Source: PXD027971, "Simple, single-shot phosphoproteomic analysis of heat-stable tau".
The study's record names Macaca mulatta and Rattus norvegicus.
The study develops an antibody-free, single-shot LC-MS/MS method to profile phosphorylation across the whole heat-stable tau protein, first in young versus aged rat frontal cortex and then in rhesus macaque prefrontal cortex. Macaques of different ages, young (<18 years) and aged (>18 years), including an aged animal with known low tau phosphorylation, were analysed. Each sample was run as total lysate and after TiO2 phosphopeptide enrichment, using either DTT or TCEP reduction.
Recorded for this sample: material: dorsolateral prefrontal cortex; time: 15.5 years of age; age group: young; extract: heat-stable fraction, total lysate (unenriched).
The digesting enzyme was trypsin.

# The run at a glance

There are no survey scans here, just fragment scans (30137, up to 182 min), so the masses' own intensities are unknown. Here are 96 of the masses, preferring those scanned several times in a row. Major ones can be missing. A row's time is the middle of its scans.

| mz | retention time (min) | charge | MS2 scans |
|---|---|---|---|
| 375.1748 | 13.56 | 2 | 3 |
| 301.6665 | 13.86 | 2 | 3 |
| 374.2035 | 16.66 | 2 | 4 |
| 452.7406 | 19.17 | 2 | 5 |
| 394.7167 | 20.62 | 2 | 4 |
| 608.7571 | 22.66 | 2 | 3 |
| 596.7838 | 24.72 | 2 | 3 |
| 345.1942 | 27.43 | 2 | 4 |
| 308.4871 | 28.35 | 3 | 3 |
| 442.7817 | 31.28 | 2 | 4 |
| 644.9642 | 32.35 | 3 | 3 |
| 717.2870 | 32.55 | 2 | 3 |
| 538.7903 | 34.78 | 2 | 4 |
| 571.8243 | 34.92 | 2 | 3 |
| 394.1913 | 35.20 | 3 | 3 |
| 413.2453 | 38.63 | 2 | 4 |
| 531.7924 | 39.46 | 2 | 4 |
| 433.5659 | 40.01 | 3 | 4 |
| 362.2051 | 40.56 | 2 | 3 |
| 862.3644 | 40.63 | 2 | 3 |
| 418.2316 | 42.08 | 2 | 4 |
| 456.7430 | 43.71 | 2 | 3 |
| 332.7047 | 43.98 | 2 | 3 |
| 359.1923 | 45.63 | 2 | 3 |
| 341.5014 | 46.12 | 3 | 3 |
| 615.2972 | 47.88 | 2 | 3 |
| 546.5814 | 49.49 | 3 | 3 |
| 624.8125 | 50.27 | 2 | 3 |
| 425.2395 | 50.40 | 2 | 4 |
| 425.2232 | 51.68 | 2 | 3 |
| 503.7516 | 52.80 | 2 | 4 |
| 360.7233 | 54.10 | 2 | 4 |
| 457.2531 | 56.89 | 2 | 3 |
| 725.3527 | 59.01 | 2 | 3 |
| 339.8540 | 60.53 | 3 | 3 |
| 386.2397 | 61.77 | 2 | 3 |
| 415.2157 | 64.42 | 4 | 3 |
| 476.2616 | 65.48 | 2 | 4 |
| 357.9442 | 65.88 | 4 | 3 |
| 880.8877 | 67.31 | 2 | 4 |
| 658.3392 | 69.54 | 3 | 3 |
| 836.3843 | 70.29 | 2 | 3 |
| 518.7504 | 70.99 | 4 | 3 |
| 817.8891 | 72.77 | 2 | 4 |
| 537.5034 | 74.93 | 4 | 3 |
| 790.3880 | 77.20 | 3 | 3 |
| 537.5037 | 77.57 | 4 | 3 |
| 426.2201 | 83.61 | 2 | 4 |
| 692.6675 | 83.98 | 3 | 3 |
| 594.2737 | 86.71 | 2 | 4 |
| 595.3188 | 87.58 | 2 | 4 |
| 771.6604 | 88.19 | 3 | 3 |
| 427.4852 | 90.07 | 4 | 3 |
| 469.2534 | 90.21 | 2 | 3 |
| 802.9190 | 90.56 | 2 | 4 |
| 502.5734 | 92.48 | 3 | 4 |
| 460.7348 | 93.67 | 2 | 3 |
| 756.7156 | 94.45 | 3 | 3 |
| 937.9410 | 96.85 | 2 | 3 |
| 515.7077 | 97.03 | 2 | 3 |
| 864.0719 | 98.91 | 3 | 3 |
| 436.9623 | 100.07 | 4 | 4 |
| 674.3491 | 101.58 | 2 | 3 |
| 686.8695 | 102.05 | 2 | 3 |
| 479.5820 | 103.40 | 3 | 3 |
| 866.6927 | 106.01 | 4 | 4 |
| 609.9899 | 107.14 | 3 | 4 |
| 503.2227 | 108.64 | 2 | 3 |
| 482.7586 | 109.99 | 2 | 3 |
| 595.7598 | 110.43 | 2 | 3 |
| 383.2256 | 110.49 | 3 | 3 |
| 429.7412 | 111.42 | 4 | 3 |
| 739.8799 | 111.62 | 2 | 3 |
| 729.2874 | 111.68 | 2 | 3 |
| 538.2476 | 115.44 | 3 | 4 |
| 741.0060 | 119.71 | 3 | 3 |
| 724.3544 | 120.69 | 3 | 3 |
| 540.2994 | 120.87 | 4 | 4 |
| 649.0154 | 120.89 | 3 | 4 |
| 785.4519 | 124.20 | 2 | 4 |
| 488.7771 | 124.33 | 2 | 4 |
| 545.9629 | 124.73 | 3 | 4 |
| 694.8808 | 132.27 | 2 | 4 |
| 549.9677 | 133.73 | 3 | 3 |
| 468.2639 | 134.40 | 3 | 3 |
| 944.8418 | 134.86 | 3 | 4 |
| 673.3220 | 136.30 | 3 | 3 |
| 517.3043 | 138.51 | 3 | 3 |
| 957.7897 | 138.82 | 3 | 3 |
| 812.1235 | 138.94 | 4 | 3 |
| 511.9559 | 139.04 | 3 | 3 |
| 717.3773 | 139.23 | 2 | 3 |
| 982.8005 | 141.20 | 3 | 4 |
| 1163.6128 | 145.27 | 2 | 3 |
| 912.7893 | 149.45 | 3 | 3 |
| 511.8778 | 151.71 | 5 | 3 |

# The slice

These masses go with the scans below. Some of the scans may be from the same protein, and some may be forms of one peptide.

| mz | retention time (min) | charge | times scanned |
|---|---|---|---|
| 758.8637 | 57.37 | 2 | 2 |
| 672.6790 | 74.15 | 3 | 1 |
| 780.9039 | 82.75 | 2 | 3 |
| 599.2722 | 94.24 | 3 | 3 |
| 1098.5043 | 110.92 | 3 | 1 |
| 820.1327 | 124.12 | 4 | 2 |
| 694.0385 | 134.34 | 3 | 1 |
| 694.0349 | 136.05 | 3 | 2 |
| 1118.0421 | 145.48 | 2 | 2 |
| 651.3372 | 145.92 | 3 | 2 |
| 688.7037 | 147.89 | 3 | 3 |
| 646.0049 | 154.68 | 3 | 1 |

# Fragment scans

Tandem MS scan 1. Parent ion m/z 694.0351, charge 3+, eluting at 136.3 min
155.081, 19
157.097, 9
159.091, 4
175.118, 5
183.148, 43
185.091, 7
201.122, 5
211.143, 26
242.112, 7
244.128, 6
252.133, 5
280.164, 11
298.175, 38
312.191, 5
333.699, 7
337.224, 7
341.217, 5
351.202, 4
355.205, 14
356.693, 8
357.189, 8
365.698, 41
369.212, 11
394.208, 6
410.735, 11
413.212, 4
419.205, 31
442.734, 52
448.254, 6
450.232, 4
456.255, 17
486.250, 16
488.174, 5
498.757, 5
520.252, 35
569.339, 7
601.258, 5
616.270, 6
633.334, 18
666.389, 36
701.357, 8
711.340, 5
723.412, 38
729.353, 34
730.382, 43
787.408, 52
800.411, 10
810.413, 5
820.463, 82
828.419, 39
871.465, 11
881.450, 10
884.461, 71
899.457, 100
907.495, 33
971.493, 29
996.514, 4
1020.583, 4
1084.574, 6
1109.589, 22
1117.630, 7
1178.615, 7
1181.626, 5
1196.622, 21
Assignments: y1 (175.118); y3 (419.205); y4 (520.252); y5 (633.334); y6 (730.382); y6²⁺ (365.698); y7 (787.408); y7²⁺ (394.208); y8 (884.461); y8²⁺ (442.734); y9 (971.493); y9²⁺ (486.250); y10 (1084.574); y11 (1181.626); b2 (244.128); b5 (616.270); b6 (729.353); b7 (828.419); b8 (899.457); b8²⁺ (450.232); b9 (996.514); b9²⁺ (498.757); b10 (1109.589); b11 (1196.622); y3-CH4SO (355.205); y4-CH4SO (456.255); y5-CH4SO (569.339); y6-CH4SO (666.389); y6-CH4SO²⁺ (333.699); y6-H2O²⁺ (356.693); y7-CH4SO (723.412); y8-CH4SO (820.463); y8-CH4SO²⁺ (410.735); y9-CH4SO (907.495); y10-CH4SO (1020.583); y11-CH4SO (1117.630); b6-H2O (711.340); b7-H2O (810.413); b8-H2O (881.450); b11-H2O (1178.615); b17-NH3²⁺ (871.465); a6 (701.357); PG internal (155.081); SP-CO internal (157.097); PI-CO internal (183.148); SP internal (185.091); IS internal (201.122); PI internal (211.143); SPG internal (242.112); PGP internal (252.133); PIS-H2O internal (280.164); PIS internal (298.175); PLT internal (312.191); GLVA internal (341.217); WGL internal (357.189); APIS internal (369.212); DEWG internal (488.174); immonium W (159.091)
Matches: {"KDEWGLVAPISPGPLTPM[Oxidation]R": "99%"}
Source protein: Microtubule-associated protein (EGK_04746, G7N8T0)

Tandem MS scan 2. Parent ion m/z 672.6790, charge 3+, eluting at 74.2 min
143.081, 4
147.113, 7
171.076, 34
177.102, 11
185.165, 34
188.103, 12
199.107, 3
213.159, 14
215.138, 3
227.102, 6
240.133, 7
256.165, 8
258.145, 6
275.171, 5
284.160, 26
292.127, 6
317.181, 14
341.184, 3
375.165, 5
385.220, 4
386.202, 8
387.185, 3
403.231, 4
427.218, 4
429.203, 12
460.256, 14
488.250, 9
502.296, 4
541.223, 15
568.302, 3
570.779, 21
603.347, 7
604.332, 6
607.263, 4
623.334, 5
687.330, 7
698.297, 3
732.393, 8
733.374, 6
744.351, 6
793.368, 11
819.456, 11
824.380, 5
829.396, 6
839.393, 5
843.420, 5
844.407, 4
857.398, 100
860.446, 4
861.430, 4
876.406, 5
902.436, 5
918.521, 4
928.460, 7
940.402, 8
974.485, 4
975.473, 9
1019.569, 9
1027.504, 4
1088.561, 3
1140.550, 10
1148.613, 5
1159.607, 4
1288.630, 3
Assignments: y1 (147.113); y2 (275.171); y3 (403.231); y4 (502.296); y5 (603.347); y6 (732.393); y7 (860.446); y8 (975.473); y9 (1088.561); y10 (1159.607); y11 (1288.630); y15²⁺ (902.436); b2 (213.159); b8 (928.460); y2-NH3 (258.145); y3-H2O (385.220); y3-NH3 (386.202); y7-NH3 (843.420); y14-NH3²⁺ (829.396); a2 (185.165); EEK internal (387.185)
Matches: {"VLEEEKEAIN[Deamidated]QETVQQK": "50%", "VLEEEKEAINQ[Deamidated]ETVQQK": "40%"}
Same sequence; the site is what is uncertain.
Source protein: Microtubule-associated protein (EGK_04746, G7N8T0)

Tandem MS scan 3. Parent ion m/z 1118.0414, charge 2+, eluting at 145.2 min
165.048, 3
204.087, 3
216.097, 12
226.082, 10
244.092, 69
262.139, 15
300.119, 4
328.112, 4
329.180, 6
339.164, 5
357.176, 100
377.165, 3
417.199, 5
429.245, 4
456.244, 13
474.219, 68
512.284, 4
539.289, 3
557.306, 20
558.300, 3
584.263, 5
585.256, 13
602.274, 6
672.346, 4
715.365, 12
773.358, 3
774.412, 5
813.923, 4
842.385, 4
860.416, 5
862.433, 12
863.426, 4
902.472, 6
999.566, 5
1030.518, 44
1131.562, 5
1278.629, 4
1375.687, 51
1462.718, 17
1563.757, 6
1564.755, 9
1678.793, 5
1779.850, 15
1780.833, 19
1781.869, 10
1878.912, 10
Assignments: y2 (262.139); y3 (377.165); y4 (474.219); y5 (602.274); y6 (715.365); y7 (862.433); y9 (1030.518); y10 (1131.562); y11 (1278.629); y12 (1375.687); y13 (1462.718); y14 (1563.757); y15 (1678.793); y16 (1779.850); y17 (1878.912); b2 (244.092); b3 (357.176); b4 (456.244); b7 (773.358); y5-H2O (584.263); y5-NH3 (585.256); b2-H2O (226.082); b3-H2O (339.164); b5-H2O (539.289); b8-H2O (842.385); a2 (216.097); a3 (329.180); PDD internal (328.112); VTDT internal (417.199); PAFL internal (429.245); PAFLQ internal (557.306); y14 iso1 (1564.755)
Matches: {"NEIVTDTSPFTPAFLQPDDK": "99%"}
Source protein: Microtubule-associated protein (EGK_04746, G7N8T0)

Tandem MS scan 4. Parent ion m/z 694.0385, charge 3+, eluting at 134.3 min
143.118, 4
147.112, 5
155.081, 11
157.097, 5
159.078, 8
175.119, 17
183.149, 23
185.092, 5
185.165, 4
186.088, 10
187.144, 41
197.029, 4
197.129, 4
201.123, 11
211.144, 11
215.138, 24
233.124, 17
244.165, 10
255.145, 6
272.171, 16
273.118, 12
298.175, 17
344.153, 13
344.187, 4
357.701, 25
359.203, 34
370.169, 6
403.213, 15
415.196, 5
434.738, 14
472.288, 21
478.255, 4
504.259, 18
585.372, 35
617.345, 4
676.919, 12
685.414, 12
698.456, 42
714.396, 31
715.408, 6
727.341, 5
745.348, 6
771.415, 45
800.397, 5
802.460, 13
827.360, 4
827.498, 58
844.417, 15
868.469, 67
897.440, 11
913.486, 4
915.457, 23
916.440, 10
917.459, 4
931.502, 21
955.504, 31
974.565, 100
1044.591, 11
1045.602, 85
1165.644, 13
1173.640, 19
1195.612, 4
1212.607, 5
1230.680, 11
Assignments: y1 (175.119); y3 (403.213); y4 (504.259); y5 (617.345); y6 (714.396); y6²⁺ (357.701); y7 (771.415); y8 (868.469); y8²⁺ (434.738); y9 (955.504); y9²⁺ (478.255); y11 (1165.644); b6 (745.348); b7 (844.417); b8 (915.457); b6-H2O (727.341); b8-H2O (897.440); b11-NH3 (1195.612); PIS internal (298.175)
Matches: {"KDEW[Oxidation]GLVAPISPGPLTPMR": "65%"}
Source protein: Microtubule-associated protein (EGK_04746, G7N8T0), if the peptide is right

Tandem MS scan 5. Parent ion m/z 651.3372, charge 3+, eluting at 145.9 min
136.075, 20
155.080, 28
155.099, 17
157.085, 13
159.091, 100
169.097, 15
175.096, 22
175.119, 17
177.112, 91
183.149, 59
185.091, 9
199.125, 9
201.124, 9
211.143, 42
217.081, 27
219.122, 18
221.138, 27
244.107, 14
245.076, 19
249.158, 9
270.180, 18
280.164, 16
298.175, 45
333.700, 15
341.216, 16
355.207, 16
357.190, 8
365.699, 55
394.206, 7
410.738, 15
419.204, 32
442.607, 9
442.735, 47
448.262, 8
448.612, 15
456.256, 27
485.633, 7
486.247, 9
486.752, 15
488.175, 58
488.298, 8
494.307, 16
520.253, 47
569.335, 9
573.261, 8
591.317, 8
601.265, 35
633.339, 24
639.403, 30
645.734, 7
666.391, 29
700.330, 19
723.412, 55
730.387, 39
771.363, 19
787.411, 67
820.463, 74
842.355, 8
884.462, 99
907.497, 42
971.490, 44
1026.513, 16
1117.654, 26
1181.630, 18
Relative to scan 1, the neutral mass is about 128.09 Da lighter. The peaks in common include that scan's y6²⁺, y7, y7²⁺, y8, y8²⁺, y9, y9²⁺ and y11. Shifted by that mass: scan 1's b5 to 488.175 (b4 here), b6 to 601.265 (b5 here), b7 to 700.330 (b6 here), b8 to 771.363 (b7 here).
Assignments: y1 (175.119); y3 (419.204); y4 (520.253); y5 (633.339); y6 (730.387); y6²⁺ (365.699); y7 (787.411); y7²⁺ (394.206); y8 (884.462); y8²⁺ (442.735); y9 (971.490); y9²⁺ (486.247); y11 (1181.630); y11²⁺ (591.317); b2 (245.076); b4 (488.175); b5 (601.265); b6 (700.330); b7 (771.363); y3-CH4SO (355.207); y4-CH4SO (456.256); y5-CH4SO (569.335); y6-CH4SO (666.391); y6-CH4SO²⁺ (333.700); y7-CH4SO (723.412); y8-CH4SO (820.463); y8-CH4SO²⁺ (410.738); y9-CH4SO (907.497); a2 (217.081); a5 (573.261); PG internal (155.080); AP internal (169.097); PI-CO internal (183.149); SP internal (185.091); IS internal (201.124); PI internal (211.143); WG internal (244.107); GLV internal (270.180); PIS-H2O internal (280.164); PIS internal (298.175); GLVA internal (341.216); WGL internal (357.190); immonium W (159.091)
Matches: {"DEWGLVAPISPGPLTPM[Oxidation]R": "99%"}
Source protein: Microtubule-associated protein (EGK_04746, G7N8T0)

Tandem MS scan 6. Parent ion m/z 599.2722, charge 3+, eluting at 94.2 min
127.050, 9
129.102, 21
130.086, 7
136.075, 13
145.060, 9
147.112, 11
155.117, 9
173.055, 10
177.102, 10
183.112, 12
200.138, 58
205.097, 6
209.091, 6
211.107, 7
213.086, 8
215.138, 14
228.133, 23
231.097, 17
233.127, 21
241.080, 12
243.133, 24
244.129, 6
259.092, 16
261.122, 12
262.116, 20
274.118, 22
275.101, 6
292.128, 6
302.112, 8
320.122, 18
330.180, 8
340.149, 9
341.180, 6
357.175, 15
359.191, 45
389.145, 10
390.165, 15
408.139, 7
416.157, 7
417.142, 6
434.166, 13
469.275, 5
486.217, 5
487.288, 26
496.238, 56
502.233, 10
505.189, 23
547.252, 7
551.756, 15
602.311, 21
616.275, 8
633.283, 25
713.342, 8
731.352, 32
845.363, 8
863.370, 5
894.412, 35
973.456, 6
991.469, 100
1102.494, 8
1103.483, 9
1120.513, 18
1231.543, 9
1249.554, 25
Assignments: y1 (147.112); y3 (359.191); y4 (487.288); y5 (602.311); y6 (731.352); y7 (894.412); y8 (991.469); y8²⁺ (496.238); y9 (1120.513); y10 (1249.554); b2 (173.055); b3 (320.122); b4 (434.166); b5 (547.252); y1-H2O (129.102); y1-NH3 (130.086); y2-H2O (244.129); y3-H2O (341.180); y4-H2O (469.275); y6-H2O (713.342); y6-H2O²⁺ (357.175); y8-H2O (973.456); y9-H2O (1102.494); y9-NH3 (1103.483); y9-H2O²⁺ (551.756); y10-H2O (1231.543); y10-H2O²⁺ (616.275); b3-H2O (302.112); b4-H2O (416.157); b4-NH3 (417.142); a2 (145.060); a3 (292.128); GF-CO internal (177.102); NI-CO internal (200.138); GF internal (205.097); PD internal (213.086); IE-CO internal (215.138); NI internal (228.133); EE-CO internal (231.097); PY-CO internal (233.127); EE-H2O internal (241.080); IE internal (243.133); EE internal (259.092); PY internal (261.122); FN internal (262.116); EPY internal (390.165); YED internal (408.139); NIEE internal (486.217); PYED internal (505.189); PYEDK internal (633.283); immonium Y (136.075)
Matches: {"DGFNIEEPYEDKPDK": "99%"}
Source protein: Microtubule-associated protein (EGK_04746, G7N8T0)

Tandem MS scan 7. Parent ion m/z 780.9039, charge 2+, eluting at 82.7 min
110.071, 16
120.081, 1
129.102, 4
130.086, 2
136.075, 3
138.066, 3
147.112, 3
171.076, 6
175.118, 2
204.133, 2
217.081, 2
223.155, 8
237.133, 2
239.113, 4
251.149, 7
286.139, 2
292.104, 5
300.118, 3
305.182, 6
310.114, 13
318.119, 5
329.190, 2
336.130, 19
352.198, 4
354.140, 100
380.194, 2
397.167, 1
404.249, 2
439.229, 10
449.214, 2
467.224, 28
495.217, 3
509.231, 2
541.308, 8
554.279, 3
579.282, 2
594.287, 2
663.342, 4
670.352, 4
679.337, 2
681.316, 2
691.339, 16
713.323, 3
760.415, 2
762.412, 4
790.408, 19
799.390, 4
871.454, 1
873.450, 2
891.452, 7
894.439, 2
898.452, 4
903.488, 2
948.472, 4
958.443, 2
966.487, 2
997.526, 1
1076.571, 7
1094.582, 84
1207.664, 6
Assignments: y1 (147.112); y2 (204.133); y3 (305.182); y4 (404.249); y5 (541.308); y6 (670.352); y7 (799.390); y8 (898.452); y9 (997.526); y10 (1094.582); y11 (1207.664); b2 (217.081); b3 (354.140); b4 (467.224); b6 (663.342); b7 (762.412); b8 (891.452); b10²⁺ (579.282); b12²⁺ (679.337); y1-H2O (129.102); y1-NH3 (130.086); y10-H2O (1076.571); b3-H2O (336.130); b4-H2O (449.214); b8-H2O (873.450); a4 (439.229); HI-CO internal (223.155); HV internal (237.133); TH internal (239.113); HI internal (251.149); THI internal (352.198); VEEH internal (495.217); PVVEE internal (554.279); PVVEEH internal (691.339); immonium H (110.071)
Matches: {"DTHIPVVEEHVTGK": "99%"}
Source protein: Microtubule-associated protein (EGK_04746, G7N8T0)

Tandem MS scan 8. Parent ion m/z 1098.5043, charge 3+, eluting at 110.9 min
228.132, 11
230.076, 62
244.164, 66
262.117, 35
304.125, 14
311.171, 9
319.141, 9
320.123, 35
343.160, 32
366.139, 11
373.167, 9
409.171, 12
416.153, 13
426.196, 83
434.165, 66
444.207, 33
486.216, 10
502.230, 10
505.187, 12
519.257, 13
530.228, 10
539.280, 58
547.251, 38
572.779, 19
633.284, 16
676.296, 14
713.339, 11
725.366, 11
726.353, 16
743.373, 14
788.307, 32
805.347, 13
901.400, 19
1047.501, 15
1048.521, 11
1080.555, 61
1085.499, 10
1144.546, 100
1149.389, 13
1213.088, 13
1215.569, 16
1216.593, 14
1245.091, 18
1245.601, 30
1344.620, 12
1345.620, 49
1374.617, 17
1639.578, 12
Compared with scan 6, the neutral mass is about 1497.70 Da heavier. The peaks in common include scan 6's b3, b4 and b5. Moved by the same mass, divided by the ion's charge: that scan's y8²⁺ to 1245.091 (y22²⁺ here).
Assignments: y2 (244.164); y9 (1047.501); y10 (1144.546); y10²⁺ (572.779); y11 (1215.569); y12 (1344.620); y22²⁺ (1245.091); b3 (320.123); b4 (434.165); b5 (547.251); b6 (676.296); b7 (805.347); y10-CH4SO (1080.555); y22-CH4SO²⁺ (1213.088); b4-H2O (416.153); b5-NH3 (530.228); b7-NH3 (788.307); a5 (519.257); GFN internal (319.141); EDK internal (373.167); NIEE internal (486.216); PYEDK internal (633.284); y22²⁺ iso1 (1245.601)
Matches: {"DGFNIEEPYEDKPDKTAEAPPSEEM[Oxidation]TLPK": "90%"}
Source protein: Microtubule-associated protein (EGK_04746, G7N8T0)

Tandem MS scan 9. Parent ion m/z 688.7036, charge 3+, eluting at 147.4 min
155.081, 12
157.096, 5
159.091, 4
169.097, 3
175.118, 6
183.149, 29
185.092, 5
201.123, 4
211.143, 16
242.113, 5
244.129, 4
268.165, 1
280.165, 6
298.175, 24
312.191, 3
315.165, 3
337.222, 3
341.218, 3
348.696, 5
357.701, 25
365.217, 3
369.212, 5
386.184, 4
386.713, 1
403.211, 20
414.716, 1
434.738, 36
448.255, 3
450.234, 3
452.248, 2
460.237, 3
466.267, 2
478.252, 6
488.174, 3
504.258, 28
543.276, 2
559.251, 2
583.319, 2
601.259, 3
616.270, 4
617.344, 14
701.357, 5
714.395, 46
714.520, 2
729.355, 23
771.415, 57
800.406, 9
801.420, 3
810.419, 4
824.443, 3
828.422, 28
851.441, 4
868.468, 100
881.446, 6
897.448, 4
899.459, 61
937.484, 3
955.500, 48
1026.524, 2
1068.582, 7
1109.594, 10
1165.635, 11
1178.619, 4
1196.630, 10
Relative to scan 1, the neutral mass is about 15.99 Da lighter. Shared peaks include scan 1's b5, b6, b7, b8, b8²⁺, b10, b11 and y1. Shifted by that mass, divided by the ion's charge: scan 1's y3 to 403.211, y4 to 504.258, y5 to 617.344, y6 to 714.395, y6²⁺ to 357.701.
Assignments: y1 (175.118); y3 (403.211); y4 (504.258); y5 (617.344); y6 (714.395); y6²⁺ (357.701); y7 (771.415); y8 (868.468); y8²⁺ (434.738); y9 (955.500); y9²⁺ (478.252); y10 (1068.582); y11 (1165.635); y11²⁺ (583.319); b2 (244.129); b4 (559.251); b5 (616.270); b6 (729.355); b7 (828.422); b7²⁺ (414.716); b8 (899.459); b8²⁺ (450.234); b10 (1109.594); b11 (1196.630); y3-NH3 (386.184); y6-H2O²⁺ (348.696); y8-NH3 (851.441); y9-H2O (937.484); b7-H2O (810.419); b8-H2O (881.446); b11-H2O (1178.619); a6 (701.357); PG internal (155.081); SP-CO internal (157.096); AP internal (169.097); PI-CO internal (183.149); SP internal (185.092); IS internal (201.123); PI internal (211.143); SPG internal (242.113); VAP internal (268.165); PIS-H2O internal (280.165); PIS internal (298.175); PLT internal (312.191); GLVA internal (341.218); PGPL internal (365.217); APIS internal (369.212); PISPG internal (452.248); PGPLT internal (466.267); DEWG internal (488.174); immonium W (159.091)
Matches: {"KDEWGLVAPISPGPLTPMR": "99%"}
Source protein: Microtubule-associated protein (EGK_04746, G7N8T0)

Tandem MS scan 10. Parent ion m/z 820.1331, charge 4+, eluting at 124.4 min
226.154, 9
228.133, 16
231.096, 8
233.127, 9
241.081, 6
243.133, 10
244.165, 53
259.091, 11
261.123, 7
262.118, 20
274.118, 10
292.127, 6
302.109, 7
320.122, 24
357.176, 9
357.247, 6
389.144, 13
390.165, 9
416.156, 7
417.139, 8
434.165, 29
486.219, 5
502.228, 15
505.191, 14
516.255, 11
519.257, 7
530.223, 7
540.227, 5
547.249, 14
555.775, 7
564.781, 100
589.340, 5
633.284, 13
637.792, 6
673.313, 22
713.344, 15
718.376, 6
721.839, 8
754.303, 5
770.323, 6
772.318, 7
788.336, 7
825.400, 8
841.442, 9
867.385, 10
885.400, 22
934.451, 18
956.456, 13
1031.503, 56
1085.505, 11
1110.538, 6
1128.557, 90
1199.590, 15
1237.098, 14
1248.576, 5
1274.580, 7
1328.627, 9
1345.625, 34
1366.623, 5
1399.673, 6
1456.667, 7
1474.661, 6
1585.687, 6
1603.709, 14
Against scan 8, this peptide measures about 15.99 Da lighter. The peaks in common include scan 8's b3, b4, b5 and y2. Shifted by that mass, divided by the ion's charge: that scan's y9 to 1031.503, y10 to 1128.557, y10²⁺ to 564.781, y11 to 1199.590, y12 to 1328.627.
Assignments: y2 (244.165); y3 (357.247); y5 (589.340); y6 (718.376); y8 (934.451); y9 (1031.503); y9²⁺ (516.255); y10 (1128.557); y10²⁺ (564.781); y11 (1199.590); y12 (1328.627); y13 (1399.673); y22²⁺ (1237.098); b3 (320.122); b4 (434.165); b5 (547.249); y2-H2O (226.154); y10-H2O (1110.538); y10-H2O²⁺ (555.775); b3-H2O (302.109); b4-H2O (416.156); b4-NH3 (417.139); b5-NH3 (530.223); a3 (292.127); a5 (519.257); NI internal (228.133); EE-CO internal (231.096); PY-CO internal (233.127); EE-H2O internal (241.081); IE internal (243.133); EE internal (259.091); PY internal (261.123); FN internal (262.118); NIE internal (357.176); EPY internal (390.165); NIEE internal (486.219); PYED internal (505.191); PPSEE internal (540.227); PYEDK internal (633.284)
Matches: {"DGFNIEEPYEDKPDKTAEAPPSEEMTLPK": "99%"}
Source protein: Microtubule-associated protein (EGK_04746, G7N8T0)

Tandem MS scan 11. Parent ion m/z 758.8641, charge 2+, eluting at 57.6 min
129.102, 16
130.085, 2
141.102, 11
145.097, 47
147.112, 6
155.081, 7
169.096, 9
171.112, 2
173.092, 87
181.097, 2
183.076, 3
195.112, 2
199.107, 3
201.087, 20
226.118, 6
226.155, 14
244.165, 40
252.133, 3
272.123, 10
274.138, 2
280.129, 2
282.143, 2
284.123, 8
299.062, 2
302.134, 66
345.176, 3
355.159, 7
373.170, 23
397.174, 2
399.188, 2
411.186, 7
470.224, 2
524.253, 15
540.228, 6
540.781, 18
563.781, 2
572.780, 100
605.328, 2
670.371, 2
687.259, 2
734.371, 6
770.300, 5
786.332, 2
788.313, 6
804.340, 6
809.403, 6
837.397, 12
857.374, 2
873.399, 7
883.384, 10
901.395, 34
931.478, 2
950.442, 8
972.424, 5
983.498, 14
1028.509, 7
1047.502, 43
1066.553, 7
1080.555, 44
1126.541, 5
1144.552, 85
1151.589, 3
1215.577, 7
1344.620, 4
Against scan 8, the neutral mass is about 1776.78 Da lighter. The peaks in common include scan 8's y2, y9, y10, y10²⁺, y11 and y12.
Assignments: y1 (147.112); y2 (244.165); y5 (605.328); y6 (734.371); y8 (950.442); y9 (1047.502); y9²⁺ (524.253); y10 (1144.552); y10²⁺ (572.780); y11 (1215.577); y12 (1344.620); b2 (173.092); b3 (302.134); b4 (373.170); b5 (470.224); y1-H2O (129.102); y1-NH3 (130.085); y2-H2O (226.155); y6-CH4SO (670.371); y9-CH4SO (983.498); y10-CH4SO (1080.555); y10-H2O (1126.541); y10-CH4SO²⁺ (540.781); y11-CH4SO (1151.589); b2-H2O (155.081); b3-H2O (284.123); b4-H2O (355.159); a2 (145.097); a3 (274.138); a4 (345.176); AP-CO internal (141.102); AP internal (169.096); AE-H2O internal (183.076); PP internal (195.112); AE internal (201.087); AEA internal (272.123); PPS internal (282.143); PPSE internal (411.186); PPSEE internal (540.228); PPSEEM[Oxidation] internal (687.259)
Matches: {"TAEAPPSEEM[Oxidation]TLPK": "99%"}
Source protein: Microtubule-associated protein (EGK_04746, G7N8T0)

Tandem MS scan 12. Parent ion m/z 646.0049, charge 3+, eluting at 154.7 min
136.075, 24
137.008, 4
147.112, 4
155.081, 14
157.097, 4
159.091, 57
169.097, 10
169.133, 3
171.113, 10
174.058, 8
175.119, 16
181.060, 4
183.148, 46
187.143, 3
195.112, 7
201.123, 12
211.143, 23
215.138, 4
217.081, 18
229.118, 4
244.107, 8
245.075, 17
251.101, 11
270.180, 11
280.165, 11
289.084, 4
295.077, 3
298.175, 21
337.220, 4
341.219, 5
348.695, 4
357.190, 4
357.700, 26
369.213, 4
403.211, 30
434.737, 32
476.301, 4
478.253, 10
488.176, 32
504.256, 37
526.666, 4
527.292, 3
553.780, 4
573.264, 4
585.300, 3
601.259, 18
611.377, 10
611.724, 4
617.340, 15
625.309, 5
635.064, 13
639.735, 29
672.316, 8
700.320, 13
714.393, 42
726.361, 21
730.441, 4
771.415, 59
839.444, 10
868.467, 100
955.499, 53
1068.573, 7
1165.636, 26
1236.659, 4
Compared with scan 5, the neutral mass is about 16.00 Da lighter. The peaks in common include scan 5's b2, b4, b5, b6 and y1. Moved by the same mass, divided by the ion's charge: that scan's y3 to 403.211, y4 to 504.256, y5 to 617.340, y6 to 714.393, y6²⁺ to 357.700.
Assignments: y1 (175.119); y3 (403.211); y4 (504.256); y5 (617.340); y6 (714.393); y6²⁺ (357.700); y7 (771.415); y8 (868.467); y8²⁺ (434.737); y9 (955.499); y9²⁺ (478.253); y10 (1068.573); y11 (1165.636); y12 (1236.659); b2 (245.075); b4 (488.176); b5 (601.259); b6 (700.320); y6-H2O²⁺ (348.695); a2 (217.081); a5 (573.264); PG internal (155.081); AP internal (169.097); GL internal (171.113); PI-CO internal (183.148); LT-CO internal (187.143); IS internal (201.123); PI internal (211.143); LT internal (215.138); WG internal (244.107); GLV internal (270.180); PIS-H2O internal (280.165); PIS internal (298.175); GLVA internal (341.219); WGL internal (357.190); APIS internal (369.213); immonium W (159.091)
Matches: {"DEWGLVAPISPGPLTPMR": "99%"}
Source protein: Microtubule-associated protein (EGK_04746, G7N8T0)

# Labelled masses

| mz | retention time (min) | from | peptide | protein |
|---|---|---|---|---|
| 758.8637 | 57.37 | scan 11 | TAEAPPSEEM[Oxidation]TLPK | Microtubule-associated protein (G7N8T0) |
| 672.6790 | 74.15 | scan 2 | VLEEEKEAIN[Deamidated]QETVQQK (site uncertain) | Microtubule-associated protein (G7N8T0) |
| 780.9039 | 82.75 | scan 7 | DTHIPVVEEHVTGK | Microtubule-associated protein (G7N8T0) |
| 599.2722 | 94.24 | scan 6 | DGFNIEEPYEDKPDK | Microtubule-associated protein (G7N8T0) |
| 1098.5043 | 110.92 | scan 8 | DGFNIEEPYEDKPDKTAEAPPSEEM[Oxidation]TLPK | Microtubule-associated protein (G7N8T0) |
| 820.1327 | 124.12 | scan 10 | DGFNIEEPYEDKPDKTAEAPPSEEMTLPK | Microtubule-associated protein (G7N8T0) |
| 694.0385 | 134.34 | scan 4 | KDEW[Oxidation]GLVAPISPGPLTPMR (uncertain) | Microtubule-associated protein (G7N8T0), if the peptide is right |
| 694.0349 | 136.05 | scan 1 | KDEWGLVAPISPGPLTPM[Oxidation]R | Microtubule-associated protein (G7N8T0) |
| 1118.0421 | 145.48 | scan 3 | NEIVTDTSPFTPAFLQPDDK | Microtubule-associated protein (G7N8T0) |
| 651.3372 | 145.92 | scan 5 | DEWGLVAPISPGPLTPM[Oxidation]R | Microtubule-associated protein (G7N8T0) |
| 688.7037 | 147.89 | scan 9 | KDEWGLVAPISPGPLTPMR | Microtubule-associated protein (G7N8T0) |
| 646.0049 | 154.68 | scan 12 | DEWGLVAPISPGPLTPMR | Microtubule-associated protein (G7N8T0) |

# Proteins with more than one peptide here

- Scans 1, 2, 3, 5, 6, 7, 8, 9, 10, 11 and 12: 8 peptides of Microtubule-associated protein (EGK_04746, G7N8T0). These scans cover residues 275-293, 331-350 and 364-423 of its 1827 residues. Scan 4 may belong here too.